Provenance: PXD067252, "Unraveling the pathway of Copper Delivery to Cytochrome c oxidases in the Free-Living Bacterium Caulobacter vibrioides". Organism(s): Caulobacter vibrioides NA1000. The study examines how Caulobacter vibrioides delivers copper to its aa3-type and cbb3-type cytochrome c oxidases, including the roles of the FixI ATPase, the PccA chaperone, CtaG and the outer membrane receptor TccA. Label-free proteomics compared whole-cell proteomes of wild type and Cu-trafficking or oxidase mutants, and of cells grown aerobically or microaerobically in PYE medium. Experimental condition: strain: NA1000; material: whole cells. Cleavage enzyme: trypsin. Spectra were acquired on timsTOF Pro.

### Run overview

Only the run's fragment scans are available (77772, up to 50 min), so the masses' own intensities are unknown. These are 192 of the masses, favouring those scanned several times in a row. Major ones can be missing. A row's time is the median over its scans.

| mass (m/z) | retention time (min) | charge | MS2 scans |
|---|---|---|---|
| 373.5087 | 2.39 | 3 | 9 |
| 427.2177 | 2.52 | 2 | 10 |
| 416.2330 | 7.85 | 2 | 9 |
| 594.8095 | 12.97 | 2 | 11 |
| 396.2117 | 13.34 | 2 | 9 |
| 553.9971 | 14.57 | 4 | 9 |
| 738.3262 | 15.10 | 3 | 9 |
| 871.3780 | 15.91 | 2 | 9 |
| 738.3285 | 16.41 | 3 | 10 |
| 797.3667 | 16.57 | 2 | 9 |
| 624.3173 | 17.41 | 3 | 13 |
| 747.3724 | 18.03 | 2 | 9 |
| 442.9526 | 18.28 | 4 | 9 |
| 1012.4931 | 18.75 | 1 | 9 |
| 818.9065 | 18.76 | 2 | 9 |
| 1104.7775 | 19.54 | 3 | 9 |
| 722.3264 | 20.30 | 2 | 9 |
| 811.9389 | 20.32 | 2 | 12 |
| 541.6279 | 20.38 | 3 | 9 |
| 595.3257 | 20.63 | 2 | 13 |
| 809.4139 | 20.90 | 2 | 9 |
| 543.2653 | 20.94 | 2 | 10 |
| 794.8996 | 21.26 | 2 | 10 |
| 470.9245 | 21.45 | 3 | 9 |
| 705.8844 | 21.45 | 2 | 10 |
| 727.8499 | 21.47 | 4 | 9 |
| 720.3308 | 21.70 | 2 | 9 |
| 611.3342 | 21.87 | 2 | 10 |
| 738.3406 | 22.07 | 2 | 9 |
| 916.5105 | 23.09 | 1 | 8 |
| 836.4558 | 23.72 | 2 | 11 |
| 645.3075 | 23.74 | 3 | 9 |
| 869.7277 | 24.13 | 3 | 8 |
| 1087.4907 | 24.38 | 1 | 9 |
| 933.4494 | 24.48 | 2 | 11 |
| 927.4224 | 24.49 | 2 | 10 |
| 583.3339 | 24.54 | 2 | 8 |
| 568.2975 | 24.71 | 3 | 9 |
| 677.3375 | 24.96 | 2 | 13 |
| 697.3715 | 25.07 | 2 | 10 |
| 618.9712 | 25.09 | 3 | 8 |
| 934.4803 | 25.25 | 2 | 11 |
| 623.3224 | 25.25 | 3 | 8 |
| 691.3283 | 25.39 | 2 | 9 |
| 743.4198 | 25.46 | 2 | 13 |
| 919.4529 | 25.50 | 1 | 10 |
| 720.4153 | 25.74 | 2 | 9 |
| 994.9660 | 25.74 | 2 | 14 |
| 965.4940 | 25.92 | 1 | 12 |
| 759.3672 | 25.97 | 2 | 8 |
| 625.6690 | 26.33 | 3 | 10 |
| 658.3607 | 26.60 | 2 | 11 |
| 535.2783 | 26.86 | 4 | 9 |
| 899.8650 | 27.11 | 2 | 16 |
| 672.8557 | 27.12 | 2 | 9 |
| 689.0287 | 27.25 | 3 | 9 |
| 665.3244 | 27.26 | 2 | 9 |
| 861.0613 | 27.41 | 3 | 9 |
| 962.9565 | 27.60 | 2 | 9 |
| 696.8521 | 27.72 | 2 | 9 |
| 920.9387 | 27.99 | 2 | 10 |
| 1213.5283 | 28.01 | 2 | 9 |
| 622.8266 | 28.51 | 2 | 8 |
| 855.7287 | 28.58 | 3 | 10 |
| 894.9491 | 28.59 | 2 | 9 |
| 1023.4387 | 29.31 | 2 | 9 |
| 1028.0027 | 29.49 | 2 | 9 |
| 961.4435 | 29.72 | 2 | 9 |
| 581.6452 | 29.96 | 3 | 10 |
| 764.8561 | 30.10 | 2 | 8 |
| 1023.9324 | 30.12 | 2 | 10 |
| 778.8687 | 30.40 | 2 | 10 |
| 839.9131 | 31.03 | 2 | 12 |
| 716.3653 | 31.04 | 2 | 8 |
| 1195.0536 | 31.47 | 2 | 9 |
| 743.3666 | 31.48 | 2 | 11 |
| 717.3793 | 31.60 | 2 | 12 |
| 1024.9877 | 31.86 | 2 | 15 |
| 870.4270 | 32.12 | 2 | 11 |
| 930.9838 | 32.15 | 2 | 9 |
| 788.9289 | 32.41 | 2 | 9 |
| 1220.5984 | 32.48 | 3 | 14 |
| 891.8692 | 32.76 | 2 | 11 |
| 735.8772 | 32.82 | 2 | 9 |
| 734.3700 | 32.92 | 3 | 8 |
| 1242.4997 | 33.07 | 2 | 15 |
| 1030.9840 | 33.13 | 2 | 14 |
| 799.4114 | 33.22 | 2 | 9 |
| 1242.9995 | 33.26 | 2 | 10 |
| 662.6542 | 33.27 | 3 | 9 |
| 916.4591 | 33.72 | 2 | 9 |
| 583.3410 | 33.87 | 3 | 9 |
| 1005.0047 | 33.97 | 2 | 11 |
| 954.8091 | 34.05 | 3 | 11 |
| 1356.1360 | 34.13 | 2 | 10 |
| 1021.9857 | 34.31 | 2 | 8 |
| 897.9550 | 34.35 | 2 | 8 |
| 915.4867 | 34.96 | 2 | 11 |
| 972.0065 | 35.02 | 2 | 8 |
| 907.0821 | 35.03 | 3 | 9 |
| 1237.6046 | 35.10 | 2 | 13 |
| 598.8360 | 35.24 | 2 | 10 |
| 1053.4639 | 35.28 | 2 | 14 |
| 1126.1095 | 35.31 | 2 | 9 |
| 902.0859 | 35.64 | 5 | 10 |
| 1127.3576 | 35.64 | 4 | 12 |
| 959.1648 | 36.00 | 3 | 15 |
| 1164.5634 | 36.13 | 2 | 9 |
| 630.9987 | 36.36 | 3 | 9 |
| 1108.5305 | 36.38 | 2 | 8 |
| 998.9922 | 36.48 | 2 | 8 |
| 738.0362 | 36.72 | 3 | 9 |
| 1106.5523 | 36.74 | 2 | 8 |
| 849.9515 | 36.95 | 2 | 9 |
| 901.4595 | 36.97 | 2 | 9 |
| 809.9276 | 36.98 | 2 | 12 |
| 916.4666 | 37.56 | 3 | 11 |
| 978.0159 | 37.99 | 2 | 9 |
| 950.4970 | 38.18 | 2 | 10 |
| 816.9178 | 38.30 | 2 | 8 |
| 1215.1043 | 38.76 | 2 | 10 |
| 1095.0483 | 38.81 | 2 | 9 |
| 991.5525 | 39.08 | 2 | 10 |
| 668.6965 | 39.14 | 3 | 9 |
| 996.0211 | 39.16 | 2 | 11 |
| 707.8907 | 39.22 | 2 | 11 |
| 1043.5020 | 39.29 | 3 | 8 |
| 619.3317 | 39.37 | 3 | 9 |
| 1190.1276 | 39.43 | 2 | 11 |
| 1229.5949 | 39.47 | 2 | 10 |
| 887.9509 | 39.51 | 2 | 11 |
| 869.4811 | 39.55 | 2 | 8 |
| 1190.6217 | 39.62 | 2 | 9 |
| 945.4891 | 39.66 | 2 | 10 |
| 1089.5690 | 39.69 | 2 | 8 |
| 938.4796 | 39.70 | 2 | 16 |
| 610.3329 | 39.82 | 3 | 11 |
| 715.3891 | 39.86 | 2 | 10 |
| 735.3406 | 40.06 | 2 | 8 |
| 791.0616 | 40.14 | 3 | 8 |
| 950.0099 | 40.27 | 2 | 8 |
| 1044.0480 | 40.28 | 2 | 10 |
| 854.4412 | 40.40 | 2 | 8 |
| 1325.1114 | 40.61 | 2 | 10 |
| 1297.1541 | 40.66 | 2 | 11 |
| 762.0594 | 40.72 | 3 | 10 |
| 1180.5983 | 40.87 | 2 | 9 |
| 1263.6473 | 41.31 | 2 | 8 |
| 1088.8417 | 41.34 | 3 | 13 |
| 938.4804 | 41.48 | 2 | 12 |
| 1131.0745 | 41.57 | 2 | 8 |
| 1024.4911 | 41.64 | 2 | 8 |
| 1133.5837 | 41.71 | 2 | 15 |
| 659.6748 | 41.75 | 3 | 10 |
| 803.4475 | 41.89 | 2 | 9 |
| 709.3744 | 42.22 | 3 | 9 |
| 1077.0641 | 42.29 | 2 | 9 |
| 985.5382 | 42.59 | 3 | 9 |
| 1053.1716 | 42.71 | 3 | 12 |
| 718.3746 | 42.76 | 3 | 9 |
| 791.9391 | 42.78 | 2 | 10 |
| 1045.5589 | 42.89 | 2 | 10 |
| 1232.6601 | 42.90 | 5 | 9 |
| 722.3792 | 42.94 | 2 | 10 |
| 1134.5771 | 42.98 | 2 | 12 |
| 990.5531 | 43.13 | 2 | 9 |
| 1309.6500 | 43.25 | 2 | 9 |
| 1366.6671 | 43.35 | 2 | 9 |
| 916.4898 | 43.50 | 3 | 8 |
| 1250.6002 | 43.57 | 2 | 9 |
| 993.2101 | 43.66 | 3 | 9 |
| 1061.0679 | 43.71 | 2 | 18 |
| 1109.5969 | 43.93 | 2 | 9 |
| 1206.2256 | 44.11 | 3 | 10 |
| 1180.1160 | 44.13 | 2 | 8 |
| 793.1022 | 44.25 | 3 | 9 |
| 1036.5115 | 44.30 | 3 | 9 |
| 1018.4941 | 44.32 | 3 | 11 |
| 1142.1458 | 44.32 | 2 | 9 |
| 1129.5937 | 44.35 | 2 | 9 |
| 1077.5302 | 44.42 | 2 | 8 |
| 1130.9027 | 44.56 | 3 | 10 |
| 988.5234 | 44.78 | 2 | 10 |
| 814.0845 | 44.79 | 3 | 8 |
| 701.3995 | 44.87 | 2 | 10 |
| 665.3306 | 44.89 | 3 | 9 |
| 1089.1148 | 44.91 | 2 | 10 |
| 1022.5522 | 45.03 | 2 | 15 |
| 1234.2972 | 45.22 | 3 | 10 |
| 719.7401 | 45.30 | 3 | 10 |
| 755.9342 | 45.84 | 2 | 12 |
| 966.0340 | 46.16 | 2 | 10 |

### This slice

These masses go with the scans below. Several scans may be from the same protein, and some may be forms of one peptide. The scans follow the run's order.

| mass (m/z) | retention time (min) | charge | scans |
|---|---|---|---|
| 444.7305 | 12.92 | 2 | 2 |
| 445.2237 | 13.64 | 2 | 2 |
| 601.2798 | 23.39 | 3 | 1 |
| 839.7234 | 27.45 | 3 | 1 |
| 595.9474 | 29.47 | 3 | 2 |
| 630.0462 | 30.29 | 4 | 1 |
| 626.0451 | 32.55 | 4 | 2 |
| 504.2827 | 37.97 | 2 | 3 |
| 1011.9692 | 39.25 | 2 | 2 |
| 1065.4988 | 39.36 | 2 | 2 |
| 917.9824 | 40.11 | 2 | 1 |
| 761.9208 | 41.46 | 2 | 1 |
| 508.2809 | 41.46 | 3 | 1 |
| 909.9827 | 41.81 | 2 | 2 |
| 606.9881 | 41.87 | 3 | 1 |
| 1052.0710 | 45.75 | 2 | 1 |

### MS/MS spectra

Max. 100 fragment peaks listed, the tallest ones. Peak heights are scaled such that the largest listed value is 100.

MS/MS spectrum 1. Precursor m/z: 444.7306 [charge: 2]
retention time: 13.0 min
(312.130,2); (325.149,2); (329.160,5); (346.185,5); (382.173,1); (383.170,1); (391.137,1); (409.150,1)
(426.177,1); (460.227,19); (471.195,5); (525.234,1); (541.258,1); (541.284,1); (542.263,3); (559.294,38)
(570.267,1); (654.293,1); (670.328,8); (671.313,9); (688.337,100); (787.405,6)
Peak assignments:
346.185  y3 +GNR
460.227  y4 +N
559.294  y5 +V
688.337  y6 +E
787.405  y7 +V
329.160  y3-NH3
542.263  y5-NH3
670.328  y6-H2O
671.313  y6-NH3
Possible sequences:
  TVEVNGNR (0.99)
Source protein: Cell cycle transcriptional regulator CtrA (ctrA, B8H358)

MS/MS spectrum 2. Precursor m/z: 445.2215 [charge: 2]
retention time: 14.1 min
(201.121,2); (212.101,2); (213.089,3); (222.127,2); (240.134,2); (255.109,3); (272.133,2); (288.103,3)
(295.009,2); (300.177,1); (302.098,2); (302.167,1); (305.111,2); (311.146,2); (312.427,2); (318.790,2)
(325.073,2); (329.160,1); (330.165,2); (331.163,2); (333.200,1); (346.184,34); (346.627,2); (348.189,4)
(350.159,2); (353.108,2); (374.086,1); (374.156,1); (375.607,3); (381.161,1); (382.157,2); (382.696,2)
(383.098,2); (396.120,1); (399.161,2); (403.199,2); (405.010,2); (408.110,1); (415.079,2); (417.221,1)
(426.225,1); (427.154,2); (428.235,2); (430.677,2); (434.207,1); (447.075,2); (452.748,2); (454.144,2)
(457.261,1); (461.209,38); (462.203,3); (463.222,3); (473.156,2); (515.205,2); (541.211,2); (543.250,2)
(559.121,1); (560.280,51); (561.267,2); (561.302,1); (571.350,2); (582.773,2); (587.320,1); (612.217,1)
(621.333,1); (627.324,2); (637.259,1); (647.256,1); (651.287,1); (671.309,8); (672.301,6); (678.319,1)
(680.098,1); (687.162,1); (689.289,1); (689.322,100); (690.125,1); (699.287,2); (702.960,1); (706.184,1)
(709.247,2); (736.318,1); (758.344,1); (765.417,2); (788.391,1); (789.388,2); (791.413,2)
Relative to scan 1, this peptide measures about 0.98 Da heavier. Shared peaks include that scan's y3. Moved by the same mass: scan 1's y4 to 461.209, y5 to 560.280, y6 to 689.322, y7 to 788.391.
Peak assignments:
346.184  y3 +GNR
461.209  y4 +N(deam)
560.280  y5 +V
689.322  y6 +E
788.391  y7 +V
201.121  b2 +TV
330.165  b3 +E
272.133  y2-NH3
329.160  y3-NH3
543.250  y5-NH3
671.309  y6-H2O
672.301  y6-NH3
302.167  a3
Possible sequences:
  TVEVN(deam)GNR (0.99)
Source protein: Cell cycle transcriptional regulator CtrA (ctrA, B8H358)

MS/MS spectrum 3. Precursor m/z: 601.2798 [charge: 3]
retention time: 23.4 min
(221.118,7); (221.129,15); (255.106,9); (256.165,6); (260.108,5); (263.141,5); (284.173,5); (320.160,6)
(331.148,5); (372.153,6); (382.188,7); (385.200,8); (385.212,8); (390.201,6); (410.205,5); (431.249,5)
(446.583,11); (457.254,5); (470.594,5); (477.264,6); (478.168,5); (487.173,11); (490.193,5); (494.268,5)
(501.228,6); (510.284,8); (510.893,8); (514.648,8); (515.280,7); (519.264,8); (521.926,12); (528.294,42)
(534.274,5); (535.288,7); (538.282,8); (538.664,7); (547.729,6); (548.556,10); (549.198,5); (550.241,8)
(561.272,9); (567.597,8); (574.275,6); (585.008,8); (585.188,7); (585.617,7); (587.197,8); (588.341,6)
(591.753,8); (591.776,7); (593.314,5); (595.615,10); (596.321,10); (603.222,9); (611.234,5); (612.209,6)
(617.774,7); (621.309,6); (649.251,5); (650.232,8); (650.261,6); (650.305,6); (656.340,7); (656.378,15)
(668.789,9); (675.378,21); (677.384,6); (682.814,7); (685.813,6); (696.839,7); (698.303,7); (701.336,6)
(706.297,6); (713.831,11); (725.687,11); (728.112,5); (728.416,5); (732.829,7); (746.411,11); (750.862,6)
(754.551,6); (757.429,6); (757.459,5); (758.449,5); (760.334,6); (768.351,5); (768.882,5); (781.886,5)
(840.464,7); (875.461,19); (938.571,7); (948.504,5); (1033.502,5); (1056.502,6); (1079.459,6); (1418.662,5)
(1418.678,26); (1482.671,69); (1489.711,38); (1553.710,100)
Peak assignments:
284.173  y2 +HK
528.294  y4 +PF
656.378  y5 +K
757.429  y6 +T
534.274  y8++ +YM(ox)
591.776  y9++ +D
1482.671  y13
1553.710  y14 +A
567.597  y15+++ +F
320.160  b3 +TFA
510.284  y4-H2O
1418.678  y13-CH4SO
732.829  y13-H2O++
1489.711  y14-CH4SO
768.351  y14-H2O++
221.129  a2
382.188  PFH internal
Possible sequences:
  TFAGGADDYM(ox)TKPFHK (0.99)
Source protein: Cell cycle transcriptional regulator CtrA (ctrA, B8H358)

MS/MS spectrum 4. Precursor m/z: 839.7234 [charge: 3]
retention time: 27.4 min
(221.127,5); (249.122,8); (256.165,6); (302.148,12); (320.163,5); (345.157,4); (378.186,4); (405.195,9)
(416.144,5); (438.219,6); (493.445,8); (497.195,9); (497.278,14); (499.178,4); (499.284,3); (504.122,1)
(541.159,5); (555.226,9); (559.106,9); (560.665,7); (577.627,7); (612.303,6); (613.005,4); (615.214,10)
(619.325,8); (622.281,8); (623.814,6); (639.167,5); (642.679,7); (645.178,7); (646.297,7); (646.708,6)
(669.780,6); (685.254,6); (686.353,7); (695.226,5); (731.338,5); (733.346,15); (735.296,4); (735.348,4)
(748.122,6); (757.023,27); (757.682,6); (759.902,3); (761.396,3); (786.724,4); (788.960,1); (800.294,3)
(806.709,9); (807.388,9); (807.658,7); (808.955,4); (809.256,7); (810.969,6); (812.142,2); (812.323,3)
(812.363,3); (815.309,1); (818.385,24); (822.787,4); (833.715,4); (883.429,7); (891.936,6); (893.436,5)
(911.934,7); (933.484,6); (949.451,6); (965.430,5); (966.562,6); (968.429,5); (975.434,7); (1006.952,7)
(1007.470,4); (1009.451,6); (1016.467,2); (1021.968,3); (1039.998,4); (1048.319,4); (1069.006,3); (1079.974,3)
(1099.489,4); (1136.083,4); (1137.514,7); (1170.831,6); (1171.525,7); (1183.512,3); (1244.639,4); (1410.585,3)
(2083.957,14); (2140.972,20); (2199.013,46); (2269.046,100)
Compared with scan 3, the neutral mass is about 715.33 Da heavier. The peaks in common include that scan's b3. Moved by the same mass, divided by the ion's charge: that scan's y8++ to 891.936 (y14++ here), y9++ to 949.451 (y15++ here), y14 to 2269.046 (y20 here).
Peak assignments:
619.325  y5
686.353  y11++
891.936  y14++ +YM(ox)T
949.451  y15++ +D
1006.952  y16++ +D
2083.957  y17 +A
2140.972  y18 +G
1099.489  y19++ +G
2269.046  y20 +A
249.122  b2 +TF
320.163  b3 +A
735.296  b8
1079.974  b19++
883.429  y14-NH3++
302.148  b3-H2O
221.127  a2
818.385  p-CH4SO+++
833.715  p-H2O+++
541.159  DDYM(ox) internal
Possible sequences:
  TFAGGADDYM(ox)TKPFHKDEMIAR (0.90)
Source protein: Cell cycle transcriptional regulator CtrA (ctrA, B8H358)

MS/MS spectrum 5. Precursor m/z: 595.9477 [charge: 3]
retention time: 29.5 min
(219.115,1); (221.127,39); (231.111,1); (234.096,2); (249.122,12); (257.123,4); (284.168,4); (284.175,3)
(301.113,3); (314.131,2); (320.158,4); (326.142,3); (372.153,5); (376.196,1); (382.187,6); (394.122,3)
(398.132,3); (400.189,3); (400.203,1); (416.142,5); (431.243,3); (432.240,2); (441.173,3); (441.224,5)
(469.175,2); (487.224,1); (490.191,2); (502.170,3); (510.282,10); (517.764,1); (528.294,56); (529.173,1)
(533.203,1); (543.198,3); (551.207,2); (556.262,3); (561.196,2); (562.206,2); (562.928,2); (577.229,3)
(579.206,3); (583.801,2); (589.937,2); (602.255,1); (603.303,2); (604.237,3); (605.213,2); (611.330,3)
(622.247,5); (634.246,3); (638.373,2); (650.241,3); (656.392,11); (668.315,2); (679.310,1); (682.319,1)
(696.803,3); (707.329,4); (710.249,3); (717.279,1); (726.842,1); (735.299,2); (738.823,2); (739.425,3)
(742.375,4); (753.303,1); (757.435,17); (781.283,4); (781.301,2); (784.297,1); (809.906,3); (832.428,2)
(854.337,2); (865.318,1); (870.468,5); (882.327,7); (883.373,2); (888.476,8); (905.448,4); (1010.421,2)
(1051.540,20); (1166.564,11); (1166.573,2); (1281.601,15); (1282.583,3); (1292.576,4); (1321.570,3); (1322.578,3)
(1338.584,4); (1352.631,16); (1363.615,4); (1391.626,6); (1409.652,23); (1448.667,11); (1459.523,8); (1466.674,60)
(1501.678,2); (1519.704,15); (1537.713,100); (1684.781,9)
Compared with scan 3, this peptide measures about 16.00 Da lighter. Shared peaks include that scan's b3, y2, y4, y5 and y6. Moved by the same mass: that scan's y13 to 1466.674, y14 to 1537.713.
Peak assignments:
284.175  y2 +HK
431.243  y3 +F
528.294  y4 +P
656.392  y5 +K
757.435  y6 +T
888.476  y7 +M
1051.540  y8 +Y
1166.564  y9 +D
1281.601  y10 +D
1352.631  y11 +A
1409.652  y12 +G
1466.674  y13 +G
1537.713  y14 +A
1684.781  y15 +F
249.122  b2 +TF
320.158  b3 +A
735.299  b8
510.282  y4-H2O
739.425  y6-H2O
870.468  y7-H2O
517.764  y8-NH3++
668.315  y11-NH3++
1391.626  y12-H2O
1448.667  y13-H2O
1519.704  y14-H2O
231.111  b2-H2O
487.224  b6-H2O
602.255  b7-H2O
717.279  b8-H2O
1338.584  b13-NH3
221.127  a2
589.937  p-H2O+++
219.115  FA internal
257.123  AGGA internal
301.113  GGAD internal
382.187  PFH internal
394.122  DDY internal
Possible sequences:
  TFAGGADDYMTKPFHK (0.99)
Source protein: Cell cycle transcriptional regulator CtrA (ctrA, B8H358)

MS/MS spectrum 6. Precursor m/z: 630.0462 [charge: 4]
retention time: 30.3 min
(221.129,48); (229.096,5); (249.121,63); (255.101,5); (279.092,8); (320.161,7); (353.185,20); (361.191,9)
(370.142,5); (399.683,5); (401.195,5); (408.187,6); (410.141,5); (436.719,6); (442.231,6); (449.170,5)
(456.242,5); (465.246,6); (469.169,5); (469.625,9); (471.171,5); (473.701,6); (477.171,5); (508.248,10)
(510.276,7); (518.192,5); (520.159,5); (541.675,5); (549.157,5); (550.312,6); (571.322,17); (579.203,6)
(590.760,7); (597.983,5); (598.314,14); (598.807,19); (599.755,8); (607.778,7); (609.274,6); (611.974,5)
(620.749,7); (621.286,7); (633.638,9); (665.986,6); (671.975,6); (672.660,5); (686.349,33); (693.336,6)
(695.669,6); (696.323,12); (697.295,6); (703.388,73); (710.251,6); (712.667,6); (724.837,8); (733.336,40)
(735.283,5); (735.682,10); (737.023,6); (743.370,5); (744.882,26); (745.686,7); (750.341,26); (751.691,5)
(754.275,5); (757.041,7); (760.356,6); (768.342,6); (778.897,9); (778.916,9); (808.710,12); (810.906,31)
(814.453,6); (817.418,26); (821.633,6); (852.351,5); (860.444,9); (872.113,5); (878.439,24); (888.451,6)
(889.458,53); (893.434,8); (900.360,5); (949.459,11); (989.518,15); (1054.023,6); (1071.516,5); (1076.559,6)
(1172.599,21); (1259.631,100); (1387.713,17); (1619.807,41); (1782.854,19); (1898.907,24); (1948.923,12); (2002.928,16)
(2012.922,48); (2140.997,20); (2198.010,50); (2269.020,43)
Same neutral mass as scan 4, at another charge, but 3 min later. A modification may sit on another residue here, which would move the fragments between the two sites. Shared peaks include that scan's b2, b3, b8, y15++, y18 and y20.
Peak assignments:
750.341  y6
878.439  y7 +K
508.248  y8++ +H
1259.631  y10 +PF
1387.713  y11 +K
744.882  y12++ +T
1619.807  y13 +M
1782.854  y14 +Y
949.459  y15++ +D
2012.922  y16 +D
2140.997  y18 +GA
2198.010  y19 +G
733.336  y19+++
2269.020  y20 +A
249.121  b2 +TF
320.161  b3 +A
735.283  b8
571.322  y5-CH4SO
686.349  y6-CH4SO
860.444  y7-H2O
1948.923  y16-CH4SO
221.129  a2
361.191  MTK internal
Possible sequences:
  TFAGGADDYMTKPFHKDEM(ox)IAR (0.99)
Source protein: Cell cycle transcriptional regulator CtrA (ctrA, B8H358)

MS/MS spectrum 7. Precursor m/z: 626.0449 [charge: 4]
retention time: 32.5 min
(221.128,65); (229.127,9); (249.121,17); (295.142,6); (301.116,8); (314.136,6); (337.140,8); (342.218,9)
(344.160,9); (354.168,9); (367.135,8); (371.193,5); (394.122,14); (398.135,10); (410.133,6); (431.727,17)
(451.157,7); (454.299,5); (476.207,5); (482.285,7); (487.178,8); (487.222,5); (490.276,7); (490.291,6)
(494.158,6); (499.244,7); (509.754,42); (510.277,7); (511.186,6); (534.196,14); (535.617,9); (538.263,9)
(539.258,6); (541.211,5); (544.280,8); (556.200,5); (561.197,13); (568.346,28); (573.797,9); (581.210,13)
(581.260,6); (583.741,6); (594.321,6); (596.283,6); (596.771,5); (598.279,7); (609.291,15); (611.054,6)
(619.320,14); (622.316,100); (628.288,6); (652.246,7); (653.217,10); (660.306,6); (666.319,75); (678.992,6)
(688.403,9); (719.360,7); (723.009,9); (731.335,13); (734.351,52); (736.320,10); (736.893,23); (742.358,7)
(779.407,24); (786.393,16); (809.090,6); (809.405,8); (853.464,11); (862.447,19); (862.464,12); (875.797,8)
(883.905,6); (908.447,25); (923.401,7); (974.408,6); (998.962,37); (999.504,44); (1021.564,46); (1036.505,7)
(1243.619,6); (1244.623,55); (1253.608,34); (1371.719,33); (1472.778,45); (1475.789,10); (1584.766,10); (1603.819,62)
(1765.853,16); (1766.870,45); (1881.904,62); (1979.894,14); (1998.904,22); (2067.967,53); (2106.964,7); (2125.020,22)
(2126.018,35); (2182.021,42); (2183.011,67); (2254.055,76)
Relative to scan 4, this peptide measures about 16.00 Da lighter. Recurring here: scan 4's b2 and y5. Shifted by that mass, divided by the ion's charge: scan 4's y16++ to 998.962, y17 to 2067.967, y18 to 2125.020.
Peak assignments:
490.276  y4
619.320  y5 +E
734.351  y6 +D
862.447  y7 +K
431.727  y7++
999.504  y8 +H
573.797  y9++ +F
1243.619  y10 +P
622.316  y10++
1371.719  y11 +K
1472.778  y12 +T
736.893  y12++
1603.819  y13 +M
1766.870  y14 +Y
1881.904  y15 +D
998.962  y16++ +D
666.319  y16+++
2067.967  y17 +A
2125.020  y18 +G
2182.021  y19 +G
249.121  b2 +TF
628.288  b17+++
229.127  y2-NH3
342.218  y3-NH3
1979.894  y16-NH3
2106.964  y18-H2O
487.222  b6-H2O
221.128  a2
301.116  GGAD internal
394.122  DDY internal
511.186  DYMT internal
2126.018  y18 isotope
2183.011  y19 isotope
Possible sequences:
  TFAGGADDYMTKPFHKDEMIAR (0.99)
Source protein: Cell cycle transcriptional regulator CtrA (ctrA, B8H358)

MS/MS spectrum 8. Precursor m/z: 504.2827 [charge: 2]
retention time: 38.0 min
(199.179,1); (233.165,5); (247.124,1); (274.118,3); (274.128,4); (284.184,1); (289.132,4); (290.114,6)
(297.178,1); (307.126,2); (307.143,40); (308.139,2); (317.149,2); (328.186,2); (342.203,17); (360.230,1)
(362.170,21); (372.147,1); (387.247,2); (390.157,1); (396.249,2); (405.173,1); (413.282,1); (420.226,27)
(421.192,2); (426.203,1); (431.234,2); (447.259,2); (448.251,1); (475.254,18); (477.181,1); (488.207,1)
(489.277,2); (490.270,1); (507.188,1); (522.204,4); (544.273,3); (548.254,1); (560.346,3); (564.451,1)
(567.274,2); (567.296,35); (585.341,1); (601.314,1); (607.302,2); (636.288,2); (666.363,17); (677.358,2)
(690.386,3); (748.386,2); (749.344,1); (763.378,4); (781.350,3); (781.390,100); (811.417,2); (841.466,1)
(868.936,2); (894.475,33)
Peak assignments:
307.143  y2 +C(cam)K
420.226  y3 +I
567.296  y4 +F
666.363  y5 +V
781.390  y6 +D
894.475  y7 +I
342.203  b3 +IID
289.132  y2-H2O
290.114  y2-NH3
763.378  y6-H2O
199.179  a2
328.186  IDV internal
360.230  VFI internal
362.170  DVF internal
421.192  FIC(cam) internal
475.254  IDVF internal
Possible sequences:
  IIDVFIC(cam)K (0.99)
Source protein: Cell cycle transcriptional regulator CtrA (ctrA, B8H358)

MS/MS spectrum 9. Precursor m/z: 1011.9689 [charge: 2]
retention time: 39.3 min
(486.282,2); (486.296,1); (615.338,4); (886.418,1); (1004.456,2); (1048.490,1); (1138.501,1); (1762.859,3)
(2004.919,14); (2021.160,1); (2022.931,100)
Peak assignments:
486.296  y4
615.338  y5 +E
1138.501  y10
1762.859  y15
1048.490  b8
2022.931  p
Possible sequences:
  EMFLNHLYGGMDEPELK (0.90)
Source protein: Cell cycle transcriptional regulator CtrA (ctrA, B8H358)

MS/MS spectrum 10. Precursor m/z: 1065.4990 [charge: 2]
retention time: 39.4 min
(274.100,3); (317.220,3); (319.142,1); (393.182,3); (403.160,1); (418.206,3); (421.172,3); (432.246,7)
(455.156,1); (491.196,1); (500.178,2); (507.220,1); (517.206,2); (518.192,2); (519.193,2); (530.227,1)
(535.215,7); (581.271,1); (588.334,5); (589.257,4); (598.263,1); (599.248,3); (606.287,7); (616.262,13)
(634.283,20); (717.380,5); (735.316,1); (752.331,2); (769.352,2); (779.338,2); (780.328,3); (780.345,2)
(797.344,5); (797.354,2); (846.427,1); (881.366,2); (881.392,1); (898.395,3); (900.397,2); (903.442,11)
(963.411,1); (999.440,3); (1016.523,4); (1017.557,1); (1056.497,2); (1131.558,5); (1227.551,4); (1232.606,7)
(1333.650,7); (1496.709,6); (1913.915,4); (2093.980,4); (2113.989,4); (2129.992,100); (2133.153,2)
Peak assignments:
317.220  y3 +LGK
432.246  y4 +D
588.334  y6 +GV
717.380  y7 +E
846.427  y8 +E
903.442  y9 +G
1016.523  y10 +L
1131.558  y11 +D
1232.606  y12 +T
1333.650  y13 +T
1496.709  y14 +Y
1913.915  y18
274.100  b3 +SEG
421.172  b4 +F
535.215  b5 +N
634.283  b6 +V
797.344  b7 +Y
898.395  b8 +T
999.440  b9 +T
1227.551  b11 +DL
403.160  b4-H2O
517.206  b5-H2O
518.192  b5-NH3
779.338  b7-H2O
780.328  b7-NH3
881.366  b8-NH3
507.220  a5
606.287  a6
769.352  a7
1056.497  p-H2O++
2129.992  p
319.142  GFN internal
418.206  GFNV internal
Possible sequences:
  SEGFNVYTTDLGEEGVDLGK (0.99)
Source protein: Cell cycle transcriptional regulator CtrA (ctrA, B8H358)

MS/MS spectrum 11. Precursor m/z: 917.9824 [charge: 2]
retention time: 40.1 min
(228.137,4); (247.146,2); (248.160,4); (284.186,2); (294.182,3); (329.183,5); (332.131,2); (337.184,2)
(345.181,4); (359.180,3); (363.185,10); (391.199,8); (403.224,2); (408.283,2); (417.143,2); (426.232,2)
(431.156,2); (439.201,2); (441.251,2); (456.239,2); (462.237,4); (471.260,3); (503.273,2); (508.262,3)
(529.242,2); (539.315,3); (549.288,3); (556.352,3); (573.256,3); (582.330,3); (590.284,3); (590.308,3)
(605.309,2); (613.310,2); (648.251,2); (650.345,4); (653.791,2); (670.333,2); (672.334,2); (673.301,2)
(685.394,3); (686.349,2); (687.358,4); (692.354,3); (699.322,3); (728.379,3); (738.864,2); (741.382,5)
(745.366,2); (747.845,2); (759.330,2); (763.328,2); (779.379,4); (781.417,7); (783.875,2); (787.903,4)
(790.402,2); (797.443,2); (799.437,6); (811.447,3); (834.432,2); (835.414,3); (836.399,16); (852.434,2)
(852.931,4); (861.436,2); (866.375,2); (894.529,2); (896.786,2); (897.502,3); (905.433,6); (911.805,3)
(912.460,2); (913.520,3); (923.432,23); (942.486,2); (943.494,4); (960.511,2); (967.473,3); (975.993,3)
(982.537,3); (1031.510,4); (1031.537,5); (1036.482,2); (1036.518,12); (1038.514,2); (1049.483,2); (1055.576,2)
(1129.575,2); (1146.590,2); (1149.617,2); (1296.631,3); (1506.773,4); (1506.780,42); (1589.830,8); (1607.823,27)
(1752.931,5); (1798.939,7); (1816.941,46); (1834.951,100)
Peak assignments:
248.160  y2 +TK
363.185  y3 +D
605.309  y5 +EI
692.354  y6 +S
779.379  y7 +S
836.399  y8 +G
923.432  y9 +S
1036.518  y10 +L
1149.617  y11 +I
1296.631  y12 +M(ox)
1506.773  y14 +PI
1607.823  y15 +T
861.436  y16++ +N
228.137  b2 +IN
329.183  b3 +T
426.232  b4 +P
539.315  b5 +I
686.349  b6 +M(ox)
799.437  b7 +I
345.181  y3-H2O
905.433  y9-H2O
745.366  y14-NH3++
1589.830  y15-H2O
852.434  y16-H2O++
852.931  y16-NH3++
781.417  b7-H2O
982.537  b9-NH3
1834.951  p
471.260  PIM(ox)I internal
Possible sequences:
  INTPIM(ox)ILSGSSEIDTK (0.99)
Source protein: Cell cycle transcriptional regulator CtrA (ctrA, B8H358)

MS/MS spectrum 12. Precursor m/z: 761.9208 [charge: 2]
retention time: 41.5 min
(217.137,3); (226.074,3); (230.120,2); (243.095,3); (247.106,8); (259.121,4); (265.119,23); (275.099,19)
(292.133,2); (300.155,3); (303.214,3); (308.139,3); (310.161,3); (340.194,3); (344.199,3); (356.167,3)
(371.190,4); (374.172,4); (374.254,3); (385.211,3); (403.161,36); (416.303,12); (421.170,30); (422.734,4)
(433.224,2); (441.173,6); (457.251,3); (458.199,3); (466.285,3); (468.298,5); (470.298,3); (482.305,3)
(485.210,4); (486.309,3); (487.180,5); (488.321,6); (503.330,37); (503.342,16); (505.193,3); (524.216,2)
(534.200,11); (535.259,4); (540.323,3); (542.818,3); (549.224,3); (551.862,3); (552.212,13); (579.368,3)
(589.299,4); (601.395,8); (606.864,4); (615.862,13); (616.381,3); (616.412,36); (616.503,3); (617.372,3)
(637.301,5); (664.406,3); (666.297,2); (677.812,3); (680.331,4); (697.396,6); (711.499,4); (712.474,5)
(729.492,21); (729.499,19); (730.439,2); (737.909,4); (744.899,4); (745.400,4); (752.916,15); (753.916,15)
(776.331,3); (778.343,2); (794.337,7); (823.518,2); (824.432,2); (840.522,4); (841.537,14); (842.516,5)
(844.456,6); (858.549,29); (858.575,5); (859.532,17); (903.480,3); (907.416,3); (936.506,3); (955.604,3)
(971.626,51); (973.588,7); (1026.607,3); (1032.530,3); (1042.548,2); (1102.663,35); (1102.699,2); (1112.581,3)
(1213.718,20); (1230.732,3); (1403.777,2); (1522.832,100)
Peak assignments:
303.214  y2 +RK
416.303  y3 +L
503.330  y4 +S
616.412  y5 +L
729.499  y6 +L
858.549  y7 +E
971.626  y8 +L
486.309  y8++
1102.663  y9 +M
1230.732  y10 +Q
615.862  y10++
697.396  y11++ +Y
421.170  b3 +EYQ
552.212  b4 +M
794.337  b6 +LE
907.416  b7 +L
712.474  y6-NH3
840.522  y7-H2O
606.864  y10-H2O++
275.099  b2-H2O
403.161  b3-H2O
534.200  b4-H2O
776.331  b6-H2O
265.119  a2
524.216  a4
752.916  p-H2O++
1522.832  p
374.172  MLE internal
Possible sequences:
  EYQMLELLSLRK (0.99)
Source protein: Cell cycle transcriptional regulator CtrA (ctrA, B8H358)

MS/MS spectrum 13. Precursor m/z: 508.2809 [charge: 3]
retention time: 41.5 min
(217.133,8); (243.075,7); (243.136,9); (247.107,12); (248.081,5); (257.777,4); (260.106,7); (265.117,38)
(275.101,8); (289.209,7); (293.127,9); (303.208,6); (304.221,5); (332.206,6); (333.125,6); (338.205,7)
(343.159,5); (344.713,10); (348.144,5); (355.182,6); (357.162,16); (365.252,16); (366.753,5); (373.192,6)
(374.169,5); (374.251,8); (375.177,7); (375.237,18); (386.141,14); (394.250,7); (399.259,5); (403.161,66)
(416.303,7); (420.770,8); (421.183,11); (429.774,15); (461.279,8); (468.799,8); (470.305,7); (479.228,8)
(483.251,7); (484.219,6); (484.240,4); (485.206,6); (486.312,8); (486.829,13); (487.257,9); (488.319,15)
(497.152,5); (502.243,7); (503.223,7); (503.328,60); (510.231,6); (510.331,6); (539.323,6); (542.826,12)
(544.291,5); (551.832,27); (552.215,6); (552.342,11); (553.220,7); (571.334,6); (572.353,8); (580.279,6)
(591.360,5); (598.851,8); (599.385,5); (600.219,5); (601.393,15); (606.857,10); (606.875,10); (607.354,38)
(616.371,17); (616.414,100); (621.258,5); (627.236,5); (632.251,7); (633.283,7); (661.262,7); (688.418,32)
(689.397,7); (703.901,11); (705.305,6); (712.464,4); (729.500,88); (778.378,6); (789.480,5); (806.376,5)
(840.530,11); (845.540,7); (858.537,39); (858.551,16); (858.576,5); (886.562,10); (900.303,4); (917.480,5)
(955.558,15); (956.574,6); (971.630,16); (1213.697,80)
The same neutral mass as scan 12, in a different charge state and at about the same time. Recurring here: scan 12's y2, y3, y4, y5, y6, y7, y8 and y8++.
Peak assignments:
303.208  y2 +RK
416.303  y3 +L
503.328  y4 +S
616.414  y5 +L
729.500  y6 +L
365.252  y6++
858.537  y7 +E
429.774  y7++
971.630  y8 +L
486.312  y8++
551.832  y9++ +M
552.215  b4
599.385  y5-NH3
712.464  y6-NH3
840.530  y7-H2O
420.770  y7-H2O++
542.826  y9-H2O++
1213.697  y10-NH3
606.857  y10-H2O++
607.354  y10-NH3++
275.101  b2-H2O
403.161  b3-H2O
265.117  a2
243.136  LE internal
260.106  QM internal
373.192  QML internal
470.305  LSLR internal
487.257  MLEL internal
Possible sequences:
  EYQMLELLSLRK (0.99)
Source protein: Cell cycle transcriptional regulator CtrA (ctrA, B8H358)

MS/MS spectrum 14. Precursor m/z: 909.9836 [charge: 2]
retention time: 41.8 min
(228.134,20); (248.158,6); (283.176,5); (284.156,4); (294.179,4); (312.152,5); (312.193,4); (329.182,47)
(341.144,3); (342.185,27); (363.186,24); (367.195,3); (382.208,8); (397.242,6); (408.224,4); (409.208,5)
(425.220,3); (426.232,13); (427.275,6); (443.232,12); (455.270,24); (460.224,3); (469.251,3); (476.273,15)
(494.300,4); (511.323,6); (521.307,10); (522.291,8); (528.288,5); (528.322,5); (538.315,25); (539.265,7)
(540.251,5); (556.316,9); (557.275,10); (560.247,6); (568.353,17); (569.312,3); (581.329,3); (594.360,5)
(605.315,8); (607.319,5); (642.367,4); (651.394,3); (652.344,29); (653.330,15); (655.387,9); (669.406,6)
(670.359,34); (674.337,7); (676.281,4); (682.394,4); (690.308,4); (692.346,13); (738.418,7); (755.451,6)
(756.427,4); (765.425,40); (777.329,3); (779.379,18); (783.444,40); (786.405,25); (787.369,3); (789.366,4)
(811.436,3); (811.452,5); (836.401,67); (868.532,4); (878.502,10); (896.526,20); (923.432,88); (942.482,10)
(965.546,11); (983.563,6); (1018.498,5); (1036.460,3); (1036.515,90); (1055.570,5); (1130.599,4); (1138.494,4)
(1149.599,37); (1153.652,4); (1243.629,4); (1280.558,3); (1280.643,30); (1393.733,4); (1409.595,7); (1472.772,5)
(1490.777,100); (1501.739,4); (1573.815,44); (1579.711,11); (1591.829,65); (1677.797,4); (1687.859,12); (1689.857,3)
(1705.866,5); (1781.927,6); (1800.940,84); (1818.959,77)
Relative to scan 11, the neutral mass is about 16.00 Da lighter. Shared peaks include scan 11's y3, y5, y6, y7, y8, y9, y10 and y11. Moved by the same mass: scan 11's b6 to 670.359, b7 to 783.444, y12 to 1280.643, y14 to 1490.777, y15 to 1591.829.
Peak assignments:
248.158  y2 +TK
363.186  y3 +D
476.273  y4 +I
605.315  y5 +E
692.346  y6 +S
779.379  y7 +S
836.401  y8 +G
923.432  y9 +S
1036.515  y10 +L
1149.599  y11 +I
1280.643  y12 +M
1393.733  y13 +I
1490.777  y14 +P
1591.829  y15 +T
1705.866  y16 +N
228.134  b2 +IN
329.182  b3 +T
426.232  b4 +P
670.359  b6 +IM
783.444  b7 +I
896.526  b8 +L
983.563  b9 +S
674.337  y6-H2O
1018.498  y10-H2O
1472.772  y14-H2O
1573.815  y15-H2O
1687.859  y16-H2O
312.152  b3-NH3
408.224  b4-H2O
409.208  b4-NH3
521.307  b5-H2O
522.291  b5-NH3
652.344  b6-H2O
653.330  b6-NH3
765.425  b7-H2O
965.546  b9-H2O
642.367  a6
755.451  a7
868.532  a8
1818.959  p
294.179  TPI-H2O internal
312.193  TPI internal
342.185  PIM internal
443.232  TPIM internal
455.270  PIMI internal
568.353  PIMIL internal
655.387  PIMILS internal
Possible sequences:
  INTPIMILSGSSEIDTK (0.99)
Source protein: Cell cycle transcriptional regulator CtrA (ctrA, B8H358)

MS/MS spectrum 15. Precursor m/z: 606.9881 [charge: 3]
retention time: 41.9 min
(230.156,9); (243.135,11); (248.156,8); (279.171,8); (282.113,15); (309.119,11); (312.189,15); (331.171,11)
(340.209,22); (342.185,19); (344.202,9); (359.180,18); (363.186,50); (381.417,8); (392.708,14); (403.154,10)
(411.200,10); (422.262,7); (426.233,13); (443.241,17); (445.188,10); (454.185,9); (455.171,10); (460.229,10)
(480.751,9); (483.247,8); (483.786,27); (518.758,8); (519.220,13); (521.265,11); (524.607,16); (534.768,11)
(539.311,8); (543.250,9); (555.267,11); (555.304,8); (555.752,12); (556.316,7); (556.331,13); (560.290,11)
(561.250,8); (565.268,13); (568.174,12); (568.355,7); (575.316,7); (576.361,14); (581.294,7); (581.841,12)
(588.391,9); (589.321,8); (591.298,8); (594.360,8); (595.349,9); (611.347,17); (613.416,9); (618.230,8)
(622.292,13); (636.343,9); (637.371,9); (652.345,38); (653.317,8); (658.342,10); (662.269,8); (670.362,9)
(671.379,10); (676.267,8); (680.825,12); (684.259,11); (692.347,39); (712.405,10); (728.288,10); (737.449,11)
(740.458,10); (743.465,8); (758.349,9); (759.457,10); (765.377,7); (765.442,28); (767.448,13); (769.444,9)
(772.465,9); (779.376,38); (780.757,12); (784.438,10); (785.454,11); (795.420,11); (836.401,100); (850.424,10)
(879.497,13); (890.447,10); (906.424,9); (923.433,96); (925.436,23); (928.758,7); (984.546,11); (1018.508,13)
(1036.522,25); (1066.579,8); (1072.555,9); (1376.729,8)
The same neutral mass as scan 14, at another charge and at about the same time. Shared peaks include scan 14's b6, y2, y3, y6, y7, y8, y9 and y10.
Peak assignments:
248.156  y2 +TK
363.186  y3 +D
692.347  y6 +SEI
779.376  y7 +S
836.401  y8 +G
923.433  y9 +S
1036.522  y10 +L
518.758  y10++
426.233  b4
539.311  b5 +I
670.362  b6 +M
1018.508  y10-H2O
652.345  b6-H2O
765.442  b7-H2O
879.497  b8-NH3
312.189  TPI internal
342.185  PIM internal
445.188  SEID internal
568.355  PIMIL internal
Possible sequences:
  INTPIMILSGSSEIDTK (0.99)
Source protein: Cell cycle transcriptional regulator CtrA (ctrA, B8H358)

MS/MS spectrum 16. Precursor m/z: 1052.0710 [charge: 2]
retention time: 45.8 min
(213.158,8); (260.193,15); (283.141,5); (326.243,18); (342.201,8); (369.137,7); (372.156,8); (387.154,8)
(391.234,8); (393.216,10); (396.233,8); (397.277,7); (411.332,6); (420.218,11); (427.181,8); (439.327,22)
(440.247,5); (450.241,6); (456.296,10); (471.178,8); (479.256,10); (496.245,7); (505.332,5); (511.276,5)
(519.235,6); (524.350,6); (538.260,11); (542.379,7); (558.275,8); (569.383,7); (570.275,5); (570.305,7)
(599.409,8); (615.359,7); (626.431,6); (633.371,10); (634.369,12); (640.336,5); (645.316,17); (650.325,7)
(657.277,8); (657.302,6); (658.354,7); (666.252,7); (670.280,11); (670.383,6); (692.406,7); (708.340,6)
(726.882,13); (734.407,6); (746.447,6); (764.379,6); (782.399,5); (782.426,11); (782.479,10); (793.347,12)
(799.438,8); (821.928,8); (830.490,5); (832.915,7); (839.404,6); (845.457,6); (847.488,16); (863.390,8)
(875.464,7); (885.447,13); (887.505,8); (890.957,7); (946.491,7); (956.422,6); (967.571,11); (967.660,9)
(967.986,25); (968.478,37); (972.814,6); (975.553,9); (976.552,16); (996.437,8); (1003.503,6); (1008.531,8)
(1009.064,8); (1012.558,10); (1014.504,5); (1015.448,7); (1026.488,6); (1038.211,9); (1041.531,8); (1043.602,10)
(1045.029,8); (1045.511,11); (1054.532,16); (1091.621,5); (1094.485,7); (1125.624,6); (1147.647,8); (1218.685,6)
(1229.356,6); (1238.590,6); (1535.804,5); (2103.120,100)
Peak assignments:
260.193  y2 +LK
391.234  y3 +M
633.371  y5 +EL
746.447  y6 +I
847.488  y7 +T
975.553  y8 +Q
1147.647  y10 +TA
1218.685  y11 +A
832.915  y15++
213.158  b2 +VL
326.243  b3 +L
439.327  b4 +I
885.447  b8
615.359  y5-H2O
411.332  a4
2103.120  p
Possible sequences:
  VLLIEDDSATAQTIELMLK (0.99)
Source protein: Cell cycle transcriptional regulator CtrA (ctrA, B8H358)

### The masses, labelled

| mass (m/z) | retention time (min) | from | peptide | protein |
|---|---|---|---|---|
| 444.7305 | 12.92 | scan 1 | TVEVNGNR | ctrA |
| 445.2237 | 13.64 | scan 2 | TVEVN(deam)GNR | ctrA |
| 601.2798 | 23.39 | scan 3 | TFAGGADDYM(ox)TKPFHK | ctrA |
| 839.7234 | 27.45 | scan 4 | TFAGGADDYM(ox)TKPFHKDEMIAR | ctrA |
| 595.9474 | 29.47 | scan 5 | TFAGGADDYMTKPFHK | ctrA |
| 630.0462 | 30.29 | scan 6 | TFAGGADDYMTKPFHKDEM(ox)IAR | ctrA |
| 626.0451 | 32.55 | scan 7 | TFAGGADDYMTKPFHKDEMIAR | ctrA |
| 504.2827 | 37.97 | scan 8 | IIDVFIC(cam)K | ctrA |
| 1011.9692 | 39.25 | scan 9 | EMFLNHLYGGMDEPELK | ctrA |
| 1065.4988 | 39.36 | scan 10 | SEGFNVYTTDLGEEGVDLGK | ctrA |
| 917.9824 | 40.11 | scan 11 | INTPIM(ox)ILSGSSEIDTK | ctrA |
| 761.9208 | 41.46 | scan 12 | EYQMLELLSLRK | ctrA |
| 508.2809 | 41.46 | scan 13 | EYQMLELLSLRK | ctrA |
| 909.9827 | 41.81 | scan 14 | INTPIMILSGSSEIDTK | ctrA |
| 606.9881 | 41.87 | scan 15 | INTPIMILSGSSEIDTK | ctrA |
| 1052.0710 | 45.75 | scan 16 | VLLIEDDSATAQTIELMLK | ctrA |

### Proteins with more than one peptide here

- Scans 1, 2, 3, 4, 5, 6, 7, 8, 9, 10, 11, 12, 13, 14, 15 and 16: 9 peptides of Cell cycle transcriptional regulator CtrA (ctrA, B8H358). These scans cover residues 3-41, 71-87, 90-111, 140-147, 154-165 and 172-196 of its 231 residues.